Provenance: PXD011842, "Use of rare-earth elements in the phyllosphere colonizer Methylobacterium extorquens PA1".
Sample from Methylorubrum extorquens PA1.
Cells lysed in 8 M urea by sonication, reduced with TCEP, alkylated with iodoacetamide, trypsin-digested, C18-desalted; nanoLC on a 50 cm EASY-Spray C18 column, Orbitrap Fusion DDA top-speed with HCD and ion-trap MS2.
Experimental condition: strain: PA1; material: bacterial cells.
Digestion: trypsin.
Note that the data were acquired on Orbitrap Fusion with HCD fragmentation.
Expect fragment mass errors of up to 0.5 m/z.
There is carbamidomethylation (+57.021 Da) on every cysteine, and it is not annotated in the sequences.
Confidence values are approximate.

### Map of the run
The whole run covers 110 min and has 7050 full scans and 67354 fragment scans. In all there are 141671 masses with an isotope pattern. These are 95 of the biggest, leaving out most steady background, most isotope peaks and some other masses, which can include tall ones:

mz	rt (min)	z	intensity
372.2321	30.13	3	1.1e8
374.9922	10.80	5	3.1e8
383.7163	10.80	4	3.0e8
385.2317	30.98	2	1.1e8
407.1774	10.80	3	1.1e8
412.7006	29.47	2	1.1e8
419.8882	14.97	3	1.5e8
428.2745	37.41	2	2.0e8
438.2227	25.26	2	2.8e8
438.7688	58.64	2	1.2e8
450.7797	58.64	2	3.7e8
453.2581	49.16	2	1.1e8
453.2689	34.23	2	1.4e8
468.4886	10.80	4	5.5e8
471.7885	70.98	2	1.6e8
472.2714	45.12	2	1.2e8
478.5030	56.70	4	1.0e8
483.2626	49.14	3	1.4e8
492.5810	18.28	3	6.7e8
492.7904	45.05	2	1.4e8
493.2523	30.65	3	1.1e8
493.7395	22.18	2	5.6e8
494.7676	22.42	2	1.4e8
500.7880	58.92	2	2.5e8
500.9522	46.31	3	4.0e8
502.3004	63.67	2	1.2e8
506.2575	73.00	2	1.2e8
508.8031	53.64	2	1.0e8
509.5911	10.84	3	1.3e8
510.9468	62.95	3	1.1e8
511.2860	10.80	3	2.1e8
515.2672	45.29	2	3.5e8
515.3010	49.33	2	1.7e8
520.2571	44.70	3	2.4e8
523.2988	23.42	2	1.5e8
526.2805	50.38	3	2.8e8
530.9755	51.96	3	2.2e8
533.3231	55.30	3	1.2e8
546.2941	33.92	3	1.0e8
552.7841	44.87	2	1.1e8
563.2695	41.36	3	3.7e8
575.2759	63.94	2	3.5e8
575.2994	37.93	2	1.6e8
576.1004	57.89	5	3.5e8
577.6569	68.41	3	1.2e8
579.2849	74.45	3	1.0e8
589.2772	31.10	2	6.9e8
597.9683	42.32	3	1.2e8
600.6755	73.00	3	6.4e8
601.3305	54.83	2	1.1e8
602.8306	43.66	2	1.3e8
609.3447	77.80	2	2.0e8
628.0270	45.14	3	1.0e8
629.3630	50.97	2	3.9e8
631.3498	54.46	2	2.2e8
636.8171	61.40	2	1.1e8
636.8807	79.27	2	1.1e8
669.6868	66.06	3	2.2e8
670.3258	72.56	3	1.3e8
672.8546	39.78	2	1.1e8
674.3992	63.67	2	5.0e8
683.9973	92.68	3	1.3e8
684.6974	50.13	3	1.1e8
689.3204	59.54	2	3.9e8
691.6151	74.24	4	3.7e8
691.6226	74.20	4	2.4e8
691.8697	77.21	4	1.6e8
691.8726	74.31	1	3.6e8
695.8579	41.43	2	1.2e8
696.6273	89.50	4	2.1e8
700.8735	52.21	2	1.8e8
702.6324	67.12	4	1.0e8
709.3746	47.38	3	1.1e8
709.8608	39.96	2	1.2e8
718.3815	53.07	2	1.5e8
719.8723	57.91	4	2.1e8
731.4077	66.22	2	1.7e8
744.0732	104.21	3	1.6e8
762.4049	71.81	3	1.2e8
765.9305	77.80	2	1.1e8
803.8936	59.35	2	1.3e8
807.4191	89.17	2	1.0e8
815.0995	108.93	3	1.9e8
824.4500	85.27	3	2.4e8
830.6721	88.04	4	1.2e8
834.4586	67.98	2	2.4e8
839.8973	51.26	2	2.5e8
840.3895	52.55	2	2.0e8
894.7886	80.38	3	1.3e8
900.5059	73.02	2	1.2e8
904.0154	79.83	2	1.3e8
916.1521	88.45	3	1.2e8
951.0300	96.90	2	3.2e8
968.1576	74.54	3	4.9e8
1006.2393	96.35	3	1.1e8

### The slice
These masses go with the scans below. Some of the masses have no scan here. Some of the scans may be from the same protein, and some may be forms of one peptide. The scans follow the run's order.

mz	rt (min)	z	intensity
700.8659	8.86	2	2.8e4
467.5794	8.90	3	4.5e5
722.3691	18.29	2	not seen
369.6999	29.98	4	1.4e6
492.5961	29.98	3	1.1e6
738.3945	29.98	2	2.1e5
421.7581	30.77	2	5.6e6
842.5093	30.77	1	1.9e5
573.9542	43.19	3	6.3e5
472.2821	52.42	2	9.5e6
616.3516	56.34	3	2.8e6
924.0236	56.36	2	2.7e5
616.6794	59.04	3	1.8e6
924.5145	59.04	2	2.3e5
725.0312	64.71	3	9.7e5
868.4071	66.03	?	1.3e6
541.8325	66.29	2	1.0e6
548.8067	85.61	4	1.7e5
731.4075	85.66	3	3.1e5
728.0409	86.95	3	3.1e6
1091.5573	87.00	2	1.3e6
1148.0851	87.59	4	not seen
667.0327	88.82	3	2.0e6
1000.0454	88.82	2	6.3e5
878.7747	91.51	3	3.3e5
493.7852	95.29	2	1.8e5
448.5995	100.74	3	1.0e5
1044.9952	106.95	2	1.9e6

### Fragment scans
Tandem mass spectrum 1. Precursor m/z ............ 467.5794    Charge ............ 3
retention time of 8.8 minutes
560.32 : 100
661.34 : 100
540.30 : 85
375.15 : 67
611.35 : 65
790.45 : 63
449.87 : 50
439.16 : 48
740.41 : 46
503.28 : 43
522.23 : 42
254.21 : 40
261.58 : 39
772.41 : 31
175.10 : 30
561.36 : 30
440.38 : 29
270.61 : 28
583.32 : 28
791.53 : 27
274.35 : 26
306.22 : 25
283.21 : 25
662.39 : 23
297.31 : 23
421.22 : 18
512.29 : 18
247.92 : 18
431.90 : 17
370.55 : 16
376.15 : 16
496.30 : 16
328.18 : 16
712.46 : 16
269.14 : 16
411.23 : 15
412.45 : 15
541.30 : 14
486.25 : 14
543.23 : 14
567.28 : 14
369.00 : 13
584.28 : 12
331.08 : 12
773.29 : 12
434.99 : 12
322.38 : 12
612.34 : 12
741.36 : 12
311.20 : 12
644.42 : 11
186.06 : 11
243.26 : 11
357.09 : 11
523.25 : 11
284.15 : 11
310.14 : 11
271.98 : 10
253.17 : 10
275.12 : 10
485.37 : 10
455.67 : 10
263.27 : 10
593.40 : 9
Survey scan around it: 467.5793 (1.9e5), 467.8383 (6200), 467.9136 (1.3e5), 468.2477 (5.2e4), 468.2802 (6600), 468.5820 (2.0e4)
Ion assignments:
y5 560.32
y6 661.34
b5 540.30
y3 375.15
b6 611.35
y7 790.45
b9^2 449.87
b4 439.16
b7 740.41
y4 503.28
b2 254.21
y1 175.10
y5+i 561.36
b5^2 270.61
y7+i 791.53
b6^2 306.22
a3 283.21
y6+i 662.39
b8^2 or b4-H2O 421.22
a5 512.29
y3+i 376.15
a4 411.23
b5+i 541.30
y4-NH3 486.25
b6+i 612.34
b7+i 741.36
b3 311.20
Possible identities:
* RPGQTAETGQTVR (high, 99%)

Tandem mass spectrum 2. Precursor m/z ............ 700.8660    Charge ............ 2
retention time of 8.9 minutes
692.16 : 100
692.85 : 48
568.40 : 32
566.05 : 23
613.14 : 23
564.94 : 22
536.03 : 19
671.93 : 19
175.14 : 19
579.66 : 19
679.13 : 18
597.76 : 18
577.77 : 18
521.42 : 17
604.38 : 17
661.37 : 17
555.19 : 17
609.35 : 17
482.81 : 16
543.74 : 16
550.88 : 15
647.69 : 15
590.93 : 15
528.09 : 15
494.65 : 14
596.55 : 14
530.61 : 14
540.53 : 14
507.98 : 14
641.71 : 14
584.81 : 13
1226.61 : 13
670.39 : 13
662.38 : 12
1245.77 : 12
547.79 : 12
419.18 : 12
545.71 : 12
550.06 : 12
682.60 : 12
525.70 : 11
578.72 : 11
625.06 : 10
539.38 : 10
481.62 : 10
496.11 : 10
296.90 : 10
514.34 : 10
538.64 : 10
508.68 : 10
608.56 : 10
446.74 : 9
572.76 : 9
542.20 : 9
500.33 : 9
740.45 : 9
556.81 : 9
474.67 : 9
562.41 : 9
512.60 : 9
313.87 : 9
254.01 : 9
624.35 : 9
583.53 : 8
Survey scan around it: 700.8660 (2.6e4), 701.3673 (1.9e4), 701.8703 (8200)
The same neutral mass as scan 1, at another charge and at about the same time. The peaks in common include that scan's b2, b7, y1 and y6.
Ion assignments:
parent-H2O^2 692.16
parent-NH3^2 692.85
y1 175.14
y6 661.37
b12 1226.61
b7 740.45
b2 254.01
Possible identities:
* RPGQTAETGQTVR (fairly high, 95%)

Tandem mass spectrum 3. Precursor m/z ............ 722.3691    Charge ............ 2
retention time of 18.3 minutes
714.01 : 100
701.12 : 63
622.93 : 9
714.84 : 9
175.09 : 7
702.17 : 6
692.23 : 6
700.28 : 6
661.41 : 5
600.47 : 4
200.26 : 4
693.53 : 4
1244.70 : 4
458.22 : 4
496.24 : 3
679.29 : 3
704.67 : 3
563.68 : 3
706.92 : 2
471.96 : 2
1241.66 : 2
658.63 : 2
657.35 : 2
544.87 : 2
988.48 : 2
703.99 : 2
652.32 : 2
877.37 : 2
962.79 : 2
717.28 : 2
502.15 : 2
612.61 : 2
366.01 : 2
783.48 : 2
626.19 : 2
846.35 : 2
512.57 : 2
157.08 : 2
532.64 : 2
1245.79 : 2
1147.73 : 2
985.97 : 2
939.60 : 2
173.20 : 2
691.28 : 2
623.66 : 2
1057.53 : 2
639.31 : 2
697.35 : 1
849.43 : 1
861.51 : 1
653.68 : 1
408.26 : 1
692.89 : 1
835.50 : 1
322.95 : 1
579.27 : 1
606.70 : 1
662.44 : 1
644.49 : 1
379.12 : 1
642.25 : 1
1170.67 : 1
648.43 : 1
Ion assignments:
y12^2 622.93
y1 175.09
y6 661.41
b1 200.26
y12 1244.70
a12 1241.66
y12+i 1245.79
y6+i 662.44
Possible identities:
* (carb)-RPGQTAETGQTVR (medium, 80%)
* anything else (very low, 20%)

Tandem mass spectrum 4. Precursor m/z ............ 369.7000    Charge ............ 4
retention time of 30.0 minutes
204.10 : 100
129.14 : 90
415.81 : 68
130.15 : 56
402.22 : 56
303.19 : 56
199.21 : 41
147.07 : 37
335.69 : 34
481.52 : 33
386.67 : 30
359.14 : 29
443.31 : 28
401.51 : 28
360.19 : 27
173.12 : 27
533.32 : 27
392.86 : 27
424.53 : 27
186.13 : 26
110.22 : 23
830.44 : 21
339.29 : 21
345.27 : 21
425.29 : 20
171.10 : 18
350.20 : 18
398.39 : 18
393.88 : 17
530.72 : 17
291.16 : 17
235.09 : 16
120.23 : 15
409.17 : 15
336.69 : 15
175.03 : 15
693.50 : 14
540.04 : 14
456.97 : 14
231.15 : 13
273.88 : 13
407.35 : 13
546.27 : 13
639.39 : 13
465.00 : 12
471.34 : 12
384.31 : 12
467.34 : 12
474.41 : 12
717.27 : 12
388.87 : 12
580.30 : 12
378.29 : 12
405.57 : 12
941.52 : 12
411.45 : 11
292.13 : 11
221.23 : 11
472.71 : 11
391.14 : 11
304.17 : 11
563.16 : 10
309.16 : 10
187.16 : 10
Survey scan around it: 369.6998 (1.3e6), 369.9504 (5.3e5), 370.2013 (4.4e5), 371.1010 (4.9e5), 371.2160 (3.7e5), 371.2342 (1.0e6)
Ion assignments:
y2 204.10
y1-H2O 129.14
y4 402.22
y3 303.19
a2 199.21
y1 147.07
y6^2 335.69
y5 533.32
y2-H2O 186.13
y10^2 540.04
y9^2 471.34
y7-H2O^2 or y4-H2O 384.31
y9 941.52
b9^2 472.71
Possible identities:
* ILGNHGVDHMVVGK (high, 99%)

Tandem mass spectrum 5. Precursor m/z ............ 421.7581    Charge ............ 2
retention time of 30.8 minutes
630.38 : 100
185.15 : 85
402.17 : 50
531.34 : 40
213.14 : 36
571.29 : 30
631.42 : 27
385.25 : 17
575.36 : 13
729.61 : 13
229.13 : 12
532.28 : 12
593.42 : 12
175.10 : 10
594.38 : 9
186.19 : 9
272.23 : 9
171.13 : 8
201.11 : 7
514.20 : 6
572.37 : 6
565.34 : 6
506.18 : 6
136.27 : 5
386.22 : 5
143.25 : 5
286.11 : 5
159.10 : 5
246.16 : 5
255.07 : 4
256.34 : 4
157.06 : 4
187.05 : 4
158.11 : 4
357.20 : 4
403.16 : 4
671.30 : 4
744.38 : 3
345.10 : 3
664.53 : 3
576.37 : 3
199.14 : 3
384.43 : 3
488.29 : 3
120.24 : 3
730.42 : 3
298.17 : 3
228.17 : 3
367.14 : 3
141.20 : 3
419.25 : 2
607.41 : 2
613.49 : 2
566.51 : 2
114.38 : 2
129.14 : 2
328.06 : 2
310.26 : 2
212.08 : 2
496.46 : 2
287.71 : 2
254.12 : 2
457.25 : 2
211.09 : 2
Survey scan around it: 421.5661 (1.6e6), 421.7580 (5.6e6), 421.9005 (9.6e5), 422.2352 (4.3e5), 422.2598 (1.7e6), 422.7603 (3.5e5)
Ion assignments:
y6 630.38
a2 185.15
y4 402.17
y5 531.34
b2 213.14
y6+i 631.42
y4-NH3 385.25
y7 729.61
y2-NH3 229.13
y5+i 532.28
y1 175.10
y4-NH3+i 386.22
y2 246.16
y1-H2O 157.06
y4+i 403.16
y7+i 730.42
y2-H2O 228.17
Possible identities:
* IVVEGVAR (high, 99%)

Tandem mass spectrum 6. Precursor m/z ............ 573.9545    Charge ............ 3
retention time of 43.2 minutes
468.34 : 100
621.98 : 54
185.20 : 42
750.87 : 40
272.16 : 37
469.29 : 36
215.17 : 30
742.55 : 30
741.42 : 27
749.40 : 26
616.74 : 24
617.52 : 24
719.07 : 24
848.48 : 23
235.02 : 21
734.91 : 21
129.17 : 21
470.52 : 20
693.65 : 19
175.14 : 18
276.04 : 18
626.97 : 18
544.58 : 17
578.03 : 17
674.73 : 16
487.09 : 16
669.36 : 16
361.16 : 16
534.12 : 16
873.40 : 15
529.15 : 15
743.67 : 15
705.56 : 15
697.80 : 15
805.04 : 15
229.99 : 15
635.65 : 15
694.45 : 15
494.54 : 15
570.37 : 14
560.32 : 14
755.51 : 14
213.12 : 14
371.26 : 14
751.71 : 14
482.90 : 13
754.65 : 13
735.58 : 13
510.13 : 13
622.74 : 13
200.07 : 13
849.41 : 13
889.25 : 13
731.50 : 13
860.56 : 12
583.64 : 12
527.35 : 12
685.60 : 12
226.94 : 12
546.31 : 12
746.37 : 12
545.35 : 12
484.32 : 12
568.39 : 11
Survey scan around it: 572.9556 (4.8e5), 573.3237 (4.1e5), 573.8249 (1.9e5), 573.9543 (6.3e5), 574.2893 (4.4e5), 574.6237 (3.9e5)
Ion assignments:
y4 468.34
a2 185.20
y2 272.16
y4+i 469.29
b8 749.40
b9 848.48
y1 175.14
b12^2 626.97
b2 213.12
y3 371.26
y14^2 754.65
b9+i 849.41
Possible identities:
* IVGDHGGIVECDPVPR (high, 99%)

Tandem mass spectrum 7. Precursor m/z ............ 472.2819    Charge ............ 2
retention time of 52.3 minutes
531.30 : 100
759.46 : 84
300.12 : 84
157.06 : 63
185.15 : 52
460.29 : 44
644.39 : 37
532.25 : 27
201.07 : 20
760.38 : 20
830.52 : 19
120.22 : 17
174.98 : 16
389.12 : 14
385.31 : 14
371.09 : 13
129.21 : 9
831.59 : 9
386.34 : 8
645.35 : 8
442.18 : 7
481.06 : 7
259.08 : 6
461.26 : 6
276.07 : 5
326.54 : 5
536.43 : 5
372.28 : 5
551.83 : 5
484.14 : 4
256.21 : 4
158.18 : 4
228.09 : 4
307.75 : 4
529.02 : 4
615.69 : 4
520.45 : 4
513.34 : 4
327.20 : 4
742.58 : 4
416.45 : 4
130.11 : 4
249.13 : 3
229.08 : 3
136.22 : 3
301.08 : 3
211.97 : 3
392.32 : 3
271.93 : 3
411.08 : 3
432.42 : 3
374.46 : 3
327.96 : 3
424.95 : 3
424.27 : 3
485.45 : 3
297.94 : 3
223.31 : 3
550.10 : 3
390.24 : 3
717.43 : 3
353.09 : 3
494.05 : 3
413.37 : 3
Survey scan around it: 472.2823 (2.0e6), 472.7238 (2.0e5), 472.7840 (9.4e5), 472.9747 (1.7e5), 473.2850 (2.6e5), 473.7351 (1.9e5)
Ion assignments:
y5 531.30
y7 759.46
b3 300.12
a2 157.06
b2 185.15
y4 460.29
y6 644.39
y5+i 532.25
y7+i 760.38
y8 830.52
y1 174.98
y3 389.12
y8+i 831.59
y6+i 645.35
y4-H2O 442.18
y2-NH3 259.08
y4+i 461.26
y2 276.07
y5-H2O 513.34
y3+i 390.24
Possible identities:
* LADIAALTR (high, 99%)

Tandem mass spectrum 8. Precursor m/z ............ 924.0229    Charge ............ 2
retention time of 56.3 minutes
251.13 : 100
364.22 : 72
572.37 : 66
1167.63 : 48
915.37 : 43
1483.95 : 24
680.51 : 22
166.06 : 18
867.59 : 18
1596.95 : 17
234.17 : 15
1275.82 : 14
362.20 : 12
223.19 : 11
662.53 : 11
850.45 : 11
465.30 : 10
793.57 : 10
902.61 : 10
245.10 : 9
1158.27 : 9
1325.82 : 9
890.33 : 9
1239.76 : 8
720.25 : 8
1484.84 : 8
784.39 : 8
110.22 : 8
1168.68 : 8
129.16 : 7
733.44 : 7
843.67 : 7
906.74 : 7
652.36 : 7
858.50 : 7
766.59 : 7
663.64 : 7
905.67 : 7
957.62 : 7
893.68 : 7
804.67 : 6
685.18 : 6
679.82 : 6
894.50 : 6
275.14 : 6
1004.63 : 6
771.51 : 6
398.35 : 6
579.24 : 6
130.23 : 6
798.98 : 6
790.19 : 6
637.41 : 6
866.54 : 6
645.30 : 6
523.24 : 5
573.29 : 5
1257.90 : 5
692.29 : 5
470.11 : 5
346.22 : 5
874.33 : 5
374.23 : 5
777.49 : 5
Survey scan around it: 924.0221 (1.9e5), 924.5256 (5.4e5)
Ion assignments:
b2 251.13
b3 364.22
y6 572.37
y12 1167.63
parent-H2O^2 915.37
y16 1483.95
b7 680.51
y18^2 867.59
y17 1596.95
b2-NH3 234.17
b13 1275.82
y4 362.20
a2 223.19
b4 465.30
y14 1325.82
y16+i 1484.84
imm H 110.22
y12+i 1168.68
y1-H2O 129.16
y16-H2O^2 733.44
a7 652.36
y18-H2O^2 858.50
y10 957.62
y3 275.14
b10 1004.63
b6 579.24
y17^2 798.98
y6+i 573.29
b3-H2O 346.22
b8 777.49
Possible identities:
* IHITGGTPLNGTIPISGAK (high, 99%)

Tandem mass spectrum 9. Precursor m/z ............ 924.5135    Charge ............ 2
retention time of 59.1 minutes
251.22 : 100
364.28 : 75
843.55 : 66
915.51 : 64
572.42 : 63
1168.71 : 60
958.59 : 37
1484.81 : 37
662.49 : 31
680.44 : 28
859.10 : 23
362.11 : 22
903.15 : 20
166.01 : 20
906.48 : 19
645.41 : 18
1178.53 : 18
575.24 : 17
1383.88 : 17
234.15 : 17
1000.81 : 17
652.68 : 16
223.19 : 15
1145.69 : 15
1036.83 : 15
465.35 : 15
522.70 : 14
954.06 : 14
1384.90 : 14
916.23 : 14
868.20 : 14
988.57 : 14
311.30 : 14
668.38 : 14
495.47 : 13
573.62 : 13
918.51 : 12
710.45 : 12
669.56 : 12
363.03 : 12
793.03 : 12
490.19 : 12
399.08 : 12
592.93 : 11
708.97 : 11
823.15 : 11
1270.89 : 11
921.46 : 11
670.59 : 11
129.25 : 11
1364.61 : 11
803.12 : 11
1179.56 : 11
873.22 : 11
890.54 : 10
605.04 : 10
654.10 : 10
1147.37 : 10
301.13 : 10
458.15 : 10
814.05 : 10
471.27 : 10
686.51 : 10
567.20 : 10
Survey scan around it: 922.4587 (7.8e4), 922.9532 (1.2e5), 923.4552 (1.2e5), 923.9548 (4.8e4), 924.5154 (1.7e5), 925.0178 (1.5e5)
Against scan 8, this peptide measures about 0.98 Da heavier. Shared peaks include scan 8's b2, b3, b4, b7, y4 and y6.
Ion assignments:
b2 251.22
b3 364.28
y9 843.55
parent-H2O^2 915.51
y6 572.42
y12 1168.71
y10 958.59
y16 1484.81
b7-H2O 662.49
b7 680.44
y4 362.11
y15 1383.88
a2 223.19
b12-H2O 1145.69
b4 465.35
y15+i 1384.90
y18^2 868.20
b10-NH3 988.57
y7-NH3 668.38
b9 890.54
Possible identities:
* IHITGGTPLN(deam)GTIPISGAK (high, 98%)

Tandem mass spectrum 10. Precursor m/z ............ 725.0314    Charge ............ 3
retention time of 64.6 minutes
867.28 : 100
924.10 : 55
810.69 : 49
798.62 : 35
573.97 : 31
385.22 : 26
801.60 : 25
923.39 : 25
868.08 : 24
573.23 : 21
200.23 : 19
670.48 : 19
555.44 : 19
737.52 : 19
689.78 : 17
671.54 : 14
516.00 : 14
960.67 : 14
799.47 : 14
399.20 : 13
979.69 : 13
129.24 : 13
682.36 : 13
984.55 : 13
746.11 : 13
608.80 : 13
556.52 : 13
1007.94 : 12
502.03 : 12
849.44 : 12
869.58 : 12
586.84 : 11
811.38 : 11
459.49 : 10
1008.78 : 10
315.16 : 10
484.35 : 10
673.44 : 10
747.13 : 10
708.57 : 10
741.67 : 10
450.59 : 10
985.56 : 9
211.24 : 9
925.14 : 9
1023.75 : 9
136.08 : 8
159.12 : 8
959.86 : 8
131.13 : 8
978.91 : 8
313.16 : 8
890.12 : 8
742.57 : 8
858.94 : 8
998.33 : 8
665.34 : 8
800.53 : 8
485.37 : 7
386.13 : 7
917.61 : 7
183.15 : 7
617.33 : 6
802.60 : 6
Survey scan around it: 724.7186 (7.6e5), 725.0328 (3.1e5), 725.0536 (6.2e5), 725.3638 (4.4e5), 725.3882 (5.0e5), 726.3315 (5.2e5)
Ion assignments:
y14^2 867.28
y13^2 810.69
y9^2 573.97
b3 200.23
b2 129.24
y12^2 746.11
b8 811.38
y4-H2O 484.35
b7-H2O 665.34
y10^2 617.33
Possible identities:
* GAAQLLEQESDEEDRLLTR (high, 99%)

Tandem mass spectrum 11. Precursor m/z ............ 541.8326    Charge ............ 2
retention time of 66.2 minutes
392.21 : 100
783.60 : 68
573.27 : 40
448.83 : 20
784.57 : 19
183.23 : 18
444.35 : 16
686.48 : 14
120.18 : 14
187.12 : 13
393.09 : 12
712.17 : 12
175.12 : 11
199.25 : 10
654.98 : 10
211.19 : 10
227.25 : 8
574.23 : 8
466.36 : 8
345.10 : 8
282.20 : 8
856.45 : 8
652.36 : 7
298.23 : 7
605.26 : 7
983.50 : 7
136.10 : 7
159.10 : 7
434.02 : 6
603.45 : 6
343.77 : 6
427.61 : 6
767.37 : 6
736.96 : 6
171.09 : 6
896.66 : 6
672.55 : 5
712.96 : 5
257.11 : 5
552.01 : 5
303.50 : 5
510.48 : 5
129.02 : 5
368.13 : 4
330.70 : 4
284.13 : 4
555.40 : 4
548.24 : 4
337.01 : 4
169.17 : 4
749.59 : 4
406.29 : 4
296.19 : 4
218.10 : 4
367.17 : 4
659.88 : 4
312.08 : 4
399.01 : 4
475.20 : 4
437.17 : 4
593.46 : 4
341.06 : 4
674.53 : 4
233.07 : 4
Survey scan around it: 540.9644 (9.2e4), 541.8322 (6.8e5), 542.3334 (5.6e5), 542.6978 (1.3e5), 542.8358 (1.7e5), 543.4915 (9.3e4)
Ion assignments:
y7^2 392.21
y7 783.60
y5 573.27
y8^2 448.83
y7+i 784.57
y4 444.35
y6 686.48
b2 187.12
y1 175.12
y5+i 574.23
y3 345.10
b3-H2O 282.20
y9 983.50
a2 159.10
y8 896.66
y2-NH3 257.11
b5 510.48
y5-H2O 555.40
b2-H2O 169.17
Possible identities:
* VSLPIEVAVR (high, 99%)

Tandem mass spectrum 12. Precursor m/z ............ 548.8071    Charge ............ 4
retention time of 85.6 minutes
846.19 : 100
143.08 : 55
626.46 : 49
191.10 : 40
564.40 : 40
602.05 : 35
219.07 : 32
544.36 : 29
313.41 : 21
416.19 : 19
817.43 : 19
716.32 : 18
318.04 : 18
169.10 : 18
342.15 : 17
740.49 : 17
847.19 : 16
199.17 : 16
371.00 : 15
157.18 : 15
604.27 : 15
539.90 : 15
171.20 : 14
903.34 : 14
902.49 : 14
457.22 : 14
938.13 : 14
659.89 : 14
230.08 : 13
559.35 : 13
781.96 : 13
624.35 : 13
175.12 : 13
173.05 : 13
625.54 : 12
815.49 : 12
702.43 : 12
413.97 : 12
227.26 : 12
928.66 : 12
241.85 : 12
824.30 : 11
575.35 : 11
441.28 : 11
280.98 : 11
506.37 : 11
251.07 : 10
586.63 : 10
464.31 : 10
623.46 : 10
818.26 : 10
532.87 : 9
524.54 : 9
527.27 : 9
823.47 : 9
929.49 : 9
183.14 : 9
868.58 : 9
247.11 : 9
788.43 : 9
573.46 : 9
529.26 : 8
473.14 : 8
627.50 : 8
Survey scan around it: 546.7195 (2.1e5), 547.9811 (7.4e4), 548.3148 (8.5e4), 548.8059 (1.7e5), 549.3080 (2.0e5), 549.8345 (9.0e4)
Ion assignments:
y16^2 846.19
y6 626.46
a2 191.10
y16^3 564.40
y17^3 602.05
b2 219.07
y4 416.19
y15^2 817.43
b3 318.04
y7 740.49
y17^2 902.49
y18^2 938.13
y12^2 659.89
b6 559.35
y14^2 781.96
y11^2 624.35
y1 175.12
y8 868.58
y5 529.26
b10^2 473.14
y6+i 627.50
Possible identities:
* SMVALGAMLAHEIKNPLAGIR (high, 99%)

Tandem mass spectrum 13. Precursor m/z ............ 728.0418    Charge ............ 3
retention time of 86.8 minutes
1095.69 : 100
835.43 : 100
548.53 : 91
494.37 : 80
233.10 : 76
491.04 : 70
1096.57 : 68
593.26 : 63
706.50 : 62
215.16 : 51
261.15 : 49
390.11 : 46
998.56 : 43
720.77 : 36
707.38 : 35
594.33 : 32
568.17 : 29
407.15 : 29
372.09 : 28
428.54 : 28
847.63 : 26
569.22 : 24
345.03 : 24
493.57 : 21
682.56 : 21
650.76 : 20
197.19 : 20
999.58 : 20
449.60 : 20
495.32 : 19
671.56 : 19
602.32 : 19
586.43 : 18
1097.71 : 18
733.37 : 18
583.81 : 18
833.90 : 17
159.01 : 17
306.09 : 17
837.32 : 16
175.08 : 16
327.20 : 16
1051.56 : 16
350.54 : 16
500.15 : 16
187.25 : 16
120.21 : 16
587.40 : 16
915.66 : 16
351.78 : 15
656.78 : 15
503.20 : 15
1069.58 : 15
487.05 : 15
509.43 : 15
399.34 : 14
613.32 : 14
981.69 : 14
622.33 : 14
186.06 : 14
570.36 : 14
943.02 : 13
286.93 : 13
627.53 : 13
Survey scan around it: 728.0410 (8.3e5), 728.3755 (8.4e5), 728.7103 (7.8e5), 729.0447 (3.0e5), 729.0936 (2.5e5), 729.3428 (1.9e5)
Ion assignments:
y9 1095.69
y7 835.43
y9^2 548.53
y4 494.37
y9+i 1096.57
y5 593.26
y6 706.50
b2 215.16
y8 998.56
y6+i 707.38
y5+i 594.33
y3 407.15
b2-H2O 197.19
y8+i 999.58
y4+i 495.32
b6 586.43
y10^2 or b12-H2O^2 583.81
y2 306.09
y1 175.08
a2 or b4^2 187.25
b9 915.66
b11-H2O 1069.58
Possible identities:
* LTASNVIDTTAPYELVSTMR (high, 99%)

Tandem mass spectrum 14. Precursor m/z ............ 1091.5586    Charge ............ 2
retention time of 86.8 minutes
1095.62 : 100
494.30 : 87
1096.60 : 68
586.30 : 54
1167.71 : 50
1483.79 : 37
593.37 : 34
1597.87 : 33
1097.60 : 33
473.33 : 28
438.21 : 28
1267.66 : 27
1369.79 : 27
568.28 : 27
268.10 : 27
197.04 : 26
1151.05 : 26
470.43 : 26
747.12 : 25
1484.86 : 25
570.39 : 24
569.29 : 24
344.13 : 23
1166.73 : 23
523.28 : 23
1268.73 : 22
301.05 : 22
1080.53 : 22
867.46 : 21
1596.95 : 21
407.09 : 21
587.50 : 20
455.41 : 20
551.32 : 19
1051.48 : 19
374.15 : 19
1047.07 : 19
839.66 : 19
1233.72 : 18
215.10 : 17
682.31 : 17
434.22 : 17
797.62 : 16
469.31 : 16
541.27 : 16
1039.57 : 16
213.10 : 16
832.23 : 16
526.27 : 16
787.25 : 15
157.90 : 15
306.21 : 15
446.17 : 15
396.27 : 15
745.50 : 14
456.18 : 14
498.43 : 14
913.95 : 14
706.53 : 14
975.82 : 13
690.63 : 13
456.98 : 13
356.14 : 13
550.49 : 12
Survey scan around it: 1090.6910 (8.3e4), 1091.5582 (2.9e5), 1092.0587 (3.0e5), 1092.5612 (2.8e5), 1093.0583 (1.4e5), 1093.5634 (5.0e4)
Same neutral mass as scan 13, in a different charge state and at about the same time. The peaks in common include scan 13's b2, b6, y2, y4, y5, y6 and y9.
Ion assignments:
y9 1095.62
y4 494.30
y9+i 1096.60
b6 586.30
b12-NH3 1167.71
y13 1483.79
y5 593.37
y11 1267.66
b6-H2O 568.28
b5-NH3 470.43
y13+i 1484.86
y10 1166.73
y11+i 1268.73
y14 1596.95
y15-H2O^2 839.66
b2 215.10
b5-H2O 469.31
y2 306.21
y6 706.53
Possible identities:
* LTASNVIDTTAPYELVSTMR (high, 99%)

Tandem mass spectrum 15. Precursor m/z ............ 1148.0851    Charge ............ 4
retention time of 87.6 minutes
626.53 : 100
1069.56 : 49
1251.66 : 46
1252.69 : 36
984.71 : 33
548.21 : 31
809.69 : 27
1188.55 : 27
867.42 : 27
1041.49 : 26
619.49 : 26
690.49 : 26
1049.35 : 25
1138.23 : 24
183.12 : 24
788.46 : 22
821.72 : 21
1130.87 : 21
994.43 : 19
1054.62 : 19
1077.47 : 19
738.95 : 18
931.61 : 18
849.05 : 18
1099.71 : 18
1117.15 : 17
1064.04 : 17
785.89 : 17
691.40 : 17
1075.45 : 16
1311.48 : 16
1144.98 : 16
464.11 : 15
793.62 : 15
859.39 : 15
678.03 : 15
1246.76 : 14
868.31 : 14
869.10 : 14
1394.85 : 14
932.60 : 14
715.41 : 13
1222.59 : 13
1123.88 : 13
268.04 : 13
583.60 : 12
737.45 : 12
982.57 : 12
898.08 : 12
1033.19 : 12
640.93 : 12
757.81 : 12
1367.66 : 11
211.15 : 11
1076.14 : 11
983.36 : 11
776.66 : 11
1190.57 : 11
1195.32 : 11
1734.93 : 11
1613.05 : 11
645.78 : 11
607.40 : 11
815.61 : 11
Ion assignments: -
Possible identities: unassigned

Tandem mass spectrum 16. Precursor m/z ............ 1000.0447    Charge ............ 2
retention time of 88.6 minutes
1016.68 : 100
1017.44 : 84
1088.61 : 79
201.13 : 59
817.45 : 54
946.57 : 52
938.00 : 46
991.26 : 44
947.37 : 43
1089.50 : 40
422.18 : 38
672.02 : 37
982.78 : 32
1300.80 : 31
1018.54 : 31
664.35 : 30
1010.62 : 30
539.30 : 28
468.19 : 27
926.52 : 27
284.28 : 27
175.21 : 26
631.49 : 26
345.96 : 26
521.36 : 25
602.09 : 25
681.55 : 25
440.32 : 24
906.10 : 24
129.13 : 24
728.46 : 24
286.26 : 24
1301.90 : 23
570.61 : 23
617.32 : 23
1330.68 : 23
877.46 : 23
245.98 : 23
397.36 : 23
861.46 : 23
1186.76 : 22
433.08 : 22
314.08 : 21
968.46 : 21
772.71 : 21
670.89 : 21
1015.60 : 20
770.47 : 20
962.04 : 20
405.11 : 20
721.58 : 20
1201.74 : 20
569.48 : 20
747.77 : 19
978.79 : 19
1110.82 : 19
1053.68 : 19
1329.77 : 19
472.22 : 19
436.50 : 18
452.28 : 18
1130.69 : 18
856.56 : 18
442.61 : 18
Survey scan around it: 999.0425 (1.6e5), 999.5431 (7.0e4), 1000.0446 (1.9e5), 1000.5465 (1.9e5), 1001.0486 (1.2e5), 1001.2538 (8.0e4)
Ion assignments:
y10 1088.61
y7 817.45
y8 946.57
parent-H2O^2 991.26
y10+i 1089.50
b11 982.78
y1 175.21
y5 631.49
b5-H2O 440.32
a9 770.47
y11 1201.74
b12 1053.68
y13 1329.77
Possible identities:
* ASVSLVIGALAAEGETQINR (fairly high, 90%)

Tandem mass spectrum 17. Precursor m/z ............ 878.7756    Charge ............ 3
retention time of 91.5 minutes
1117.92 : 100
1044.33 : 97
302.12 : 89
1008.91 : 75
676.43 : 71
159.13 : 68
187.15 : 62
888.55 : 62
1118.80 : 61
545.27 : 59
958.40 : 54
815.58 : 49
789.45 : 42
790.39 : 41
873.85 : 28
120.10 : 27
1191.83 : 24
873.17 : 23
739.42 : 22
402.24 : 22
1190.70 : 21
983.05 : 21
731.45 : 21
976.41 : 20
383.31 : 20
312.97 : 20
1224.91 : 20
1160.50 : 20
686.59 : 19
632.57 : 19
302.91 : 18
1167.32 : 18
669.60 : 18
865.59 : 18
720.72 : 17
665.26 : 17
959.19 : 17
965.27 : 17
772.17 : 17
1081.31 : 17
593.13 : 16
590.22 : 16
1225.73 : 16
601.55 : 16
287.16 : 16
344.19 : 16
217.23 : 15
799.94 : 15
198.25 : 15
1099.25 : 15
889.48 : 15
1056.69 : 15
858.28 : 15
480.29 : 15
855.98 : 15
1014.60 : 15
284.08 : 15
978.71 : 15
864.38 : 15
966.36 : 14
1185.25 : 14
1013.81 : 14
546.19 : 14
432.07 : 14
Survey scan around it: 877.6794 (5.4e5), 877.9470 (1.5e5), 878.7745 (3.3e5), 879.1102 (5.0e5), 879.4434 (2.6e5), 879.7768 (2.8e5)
Ion assignments:
y19^2 1117.92
y18^2 1044.33
b3 302.12
y17^2 1008.91
y5 676.43
a2 159.13
b2 187.15
y7 888.55
y4 545.27
y16^2 958.40
b15-H2O^2 815.58
y6 789.45
b16^2 873.85
imm F 120.10
b4-H2O 383.31
y21^2 1224.91
y20^2 1167.32
b11^2 601.55
y2-NH3 287.16
y7+i 889.48
b3-H2O 284.08
y4+i 546.19
Possible identities:
* SVDVFATPLRDEDDSVVLMLQER (high, 99%)

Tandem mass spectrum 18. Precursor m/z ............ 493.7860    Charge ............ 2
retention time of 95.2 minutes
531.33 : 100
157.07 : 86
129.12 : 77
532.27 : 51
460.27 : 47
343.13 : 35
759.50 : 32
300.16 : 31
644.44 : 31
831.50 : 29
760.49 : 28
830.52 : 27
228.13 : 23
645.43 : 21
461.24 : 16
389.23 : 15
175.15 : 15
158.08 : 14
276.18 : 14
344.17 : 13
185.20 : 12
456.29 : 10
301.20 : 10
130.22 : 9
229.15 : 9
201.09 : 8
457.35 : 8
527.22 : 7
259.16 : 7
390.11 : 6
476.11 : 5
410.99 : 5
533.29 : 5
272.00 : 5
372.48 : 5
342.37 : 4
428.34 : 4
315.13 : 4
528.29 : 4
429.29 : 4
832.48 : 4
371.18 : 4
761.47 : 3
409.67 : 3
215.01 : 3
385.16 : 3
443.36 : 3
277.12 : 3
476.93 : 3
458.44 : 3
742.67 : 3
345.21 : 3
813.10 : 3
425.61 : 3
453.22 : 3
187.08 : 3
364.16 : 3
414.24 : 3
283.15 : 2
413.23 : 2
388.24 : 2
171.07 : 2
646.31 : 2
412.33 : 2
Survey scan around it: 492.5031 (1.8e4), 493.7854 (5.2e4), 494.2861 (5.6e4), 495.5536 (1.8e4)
Compared with scan 7, the neutral mass is about 43.01 Da heavier. Shared peaks include scan 7's y1, y2, y3, y4, y5, y6, y7 and y8. Shifted by that mass: scan 7's b2 to 228.13, b3 to 343.13.
Ion assignments:
y5 531.33
b1 157.07
a1 129.12
y4 460.27
b3 343.13
y7 759.50
y6 644.44
y8 830.52
b2 228.13
y4+i 461.24
y3 389.23
y1 175.15
y2 276.18
b4 456.29
b5 527.22
y2-NH3 259.16
a3 315.13
y4-NH3 443.36
Possible identities:
* (carb)-LADIAALTR (fairly high, 90%)

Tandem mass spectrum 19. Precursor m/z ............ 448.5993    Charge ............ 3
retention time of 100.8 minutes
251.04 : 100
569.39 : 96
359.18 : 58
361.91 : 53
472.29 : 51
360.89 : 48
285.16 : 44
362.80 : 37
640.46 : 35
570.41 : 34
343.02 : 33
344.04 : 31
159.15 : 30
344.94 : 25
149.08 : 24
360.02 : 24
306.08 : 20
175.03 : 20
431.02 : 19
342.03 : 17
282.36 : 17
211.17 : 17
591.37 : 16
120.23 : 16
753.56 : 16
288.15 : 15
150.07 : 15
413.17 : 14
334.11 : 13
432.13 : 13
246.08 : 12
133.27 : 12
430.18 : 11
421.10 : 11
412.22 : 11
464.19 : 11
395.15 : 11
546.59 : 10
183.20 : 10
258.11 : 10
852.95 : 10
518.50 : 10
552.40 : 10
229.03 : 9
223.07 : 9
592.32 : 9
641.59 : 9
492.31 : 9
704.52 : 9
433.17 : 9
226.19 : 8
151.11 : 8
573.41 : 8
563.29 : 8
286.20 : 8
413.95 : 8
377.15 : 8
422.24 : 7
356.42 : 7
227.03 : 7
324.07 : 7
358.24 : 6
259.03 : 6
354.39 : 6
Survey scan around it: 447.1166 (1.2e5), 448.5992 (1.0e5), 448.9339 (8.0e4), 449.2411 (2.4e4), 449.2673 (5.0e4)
Ion assignments:
y5 569.39
y3 359.18
y4 472.29
y5^2 285.16
y6 640.46
y5+i 570.41
b3 306.08
y1 175.03
b5 591.37
imm F 120.23
y7 753.56
b3-H2O 288.15
y2 246.08
y5-NH3 552.40
y6+i 641.59
b4 492.31
b6 704.52
y7^2 377.15
Possible identities:
* ASFWVIAPLLAR (high, 99%)

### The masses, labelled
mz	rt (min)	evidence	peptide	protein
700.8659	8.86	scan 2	RPGQTAETGQTVR	murA
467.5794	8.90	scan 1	RPGQTAETGQTVR	murA
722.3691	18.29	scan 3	(carb)-RPGQTAETGQTVR (uncertain)	murA, if the peptide is right
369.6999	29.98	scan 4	ILGNHGVDHMVVGK	murA
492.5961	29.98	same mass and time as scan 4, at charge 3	ILGNHGVDHMVVGK	murA
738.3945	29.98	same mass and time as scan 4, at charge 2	ILGNHGVDHMVVGK	murA
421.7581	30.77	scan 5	IVVEGVAR	murA
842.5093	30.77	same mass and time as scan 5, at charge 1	IVVEGVAR	murA
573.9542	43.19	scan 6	IVGDHGGIVECDPVPR	histidine kinase (A0AAX3W9I7)
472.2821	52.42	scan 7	LADIAALTR	murA
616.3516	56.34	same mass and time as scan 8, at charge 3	IHITGGTPLNGTIPISGAK	murA
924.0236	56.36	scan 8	IHITGGTPLNGTIPISGAK	murA
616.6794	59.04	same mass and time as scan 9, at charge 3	IHITGGTPLN(deam)GTIPISGAK	murA
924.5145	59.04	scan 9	IHITGGTPLN(deam)GTIPISGAK	murA
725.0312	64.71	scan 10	GAAQLLEQESDEEDRLLTR	histidine kinase (A0AAX3W9I7)
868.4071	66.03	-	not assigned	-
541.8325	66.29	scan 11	VSLPIEVAVR	histidine kinase (A0AAX3W9I7)
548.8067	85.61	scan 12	SMVALGAMLAHEIKNPLAGIR	histidine kinase (A0AAX3W9I7)
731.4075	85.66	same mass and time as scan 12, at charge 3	SMVALGAMLAHEIKNPLAGIR	histidine kinase (A0AAX3W9I7)
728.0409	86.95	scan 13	LTASNVIDTTAPYELVSTMR	murA
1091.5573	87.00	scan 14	LTASNVIDTTAPYELVSTMR	murA
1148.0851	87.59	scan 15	not assigned	-
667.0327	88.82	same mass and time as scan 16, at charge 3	ASVSLVIGALAAEGETQINR	murA
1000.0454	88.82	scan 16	ASVSLVIGALAAEGETQINR	murA
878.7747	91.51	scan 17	SVDVFATPLRDEDDSVVLMLQER	histidine kinase (A0AAX3W9I7)
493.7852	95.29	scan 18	(carb)-LADIAALTR	murA
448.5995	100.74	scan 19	ASFWVIAPLLAR	murA
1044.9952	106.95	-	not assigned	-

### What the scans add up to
- Scans 1, 2, 4, 5, 7, 8, 9, 13, 14, 16, 18 and 19: 8 peptides of UDP-N-acetylglucosamine 1-carboxyvinyltransferase (murA, A9W480, Methylorubrum extorquens). These scans cover residues 4-22, 47-114, 224-231 and 383-402 of its 429 residues. Scan 3 may belong here too.
- Scans 6, 10, 11, 12 and 17: 5 peptides of histidine kinase (KEC54_15790, A0AAX3W9I7, Methylorubrum extorquens). These scans cover residues 99-121, 139-178, 294-303 and 339-354 of its 377 residues.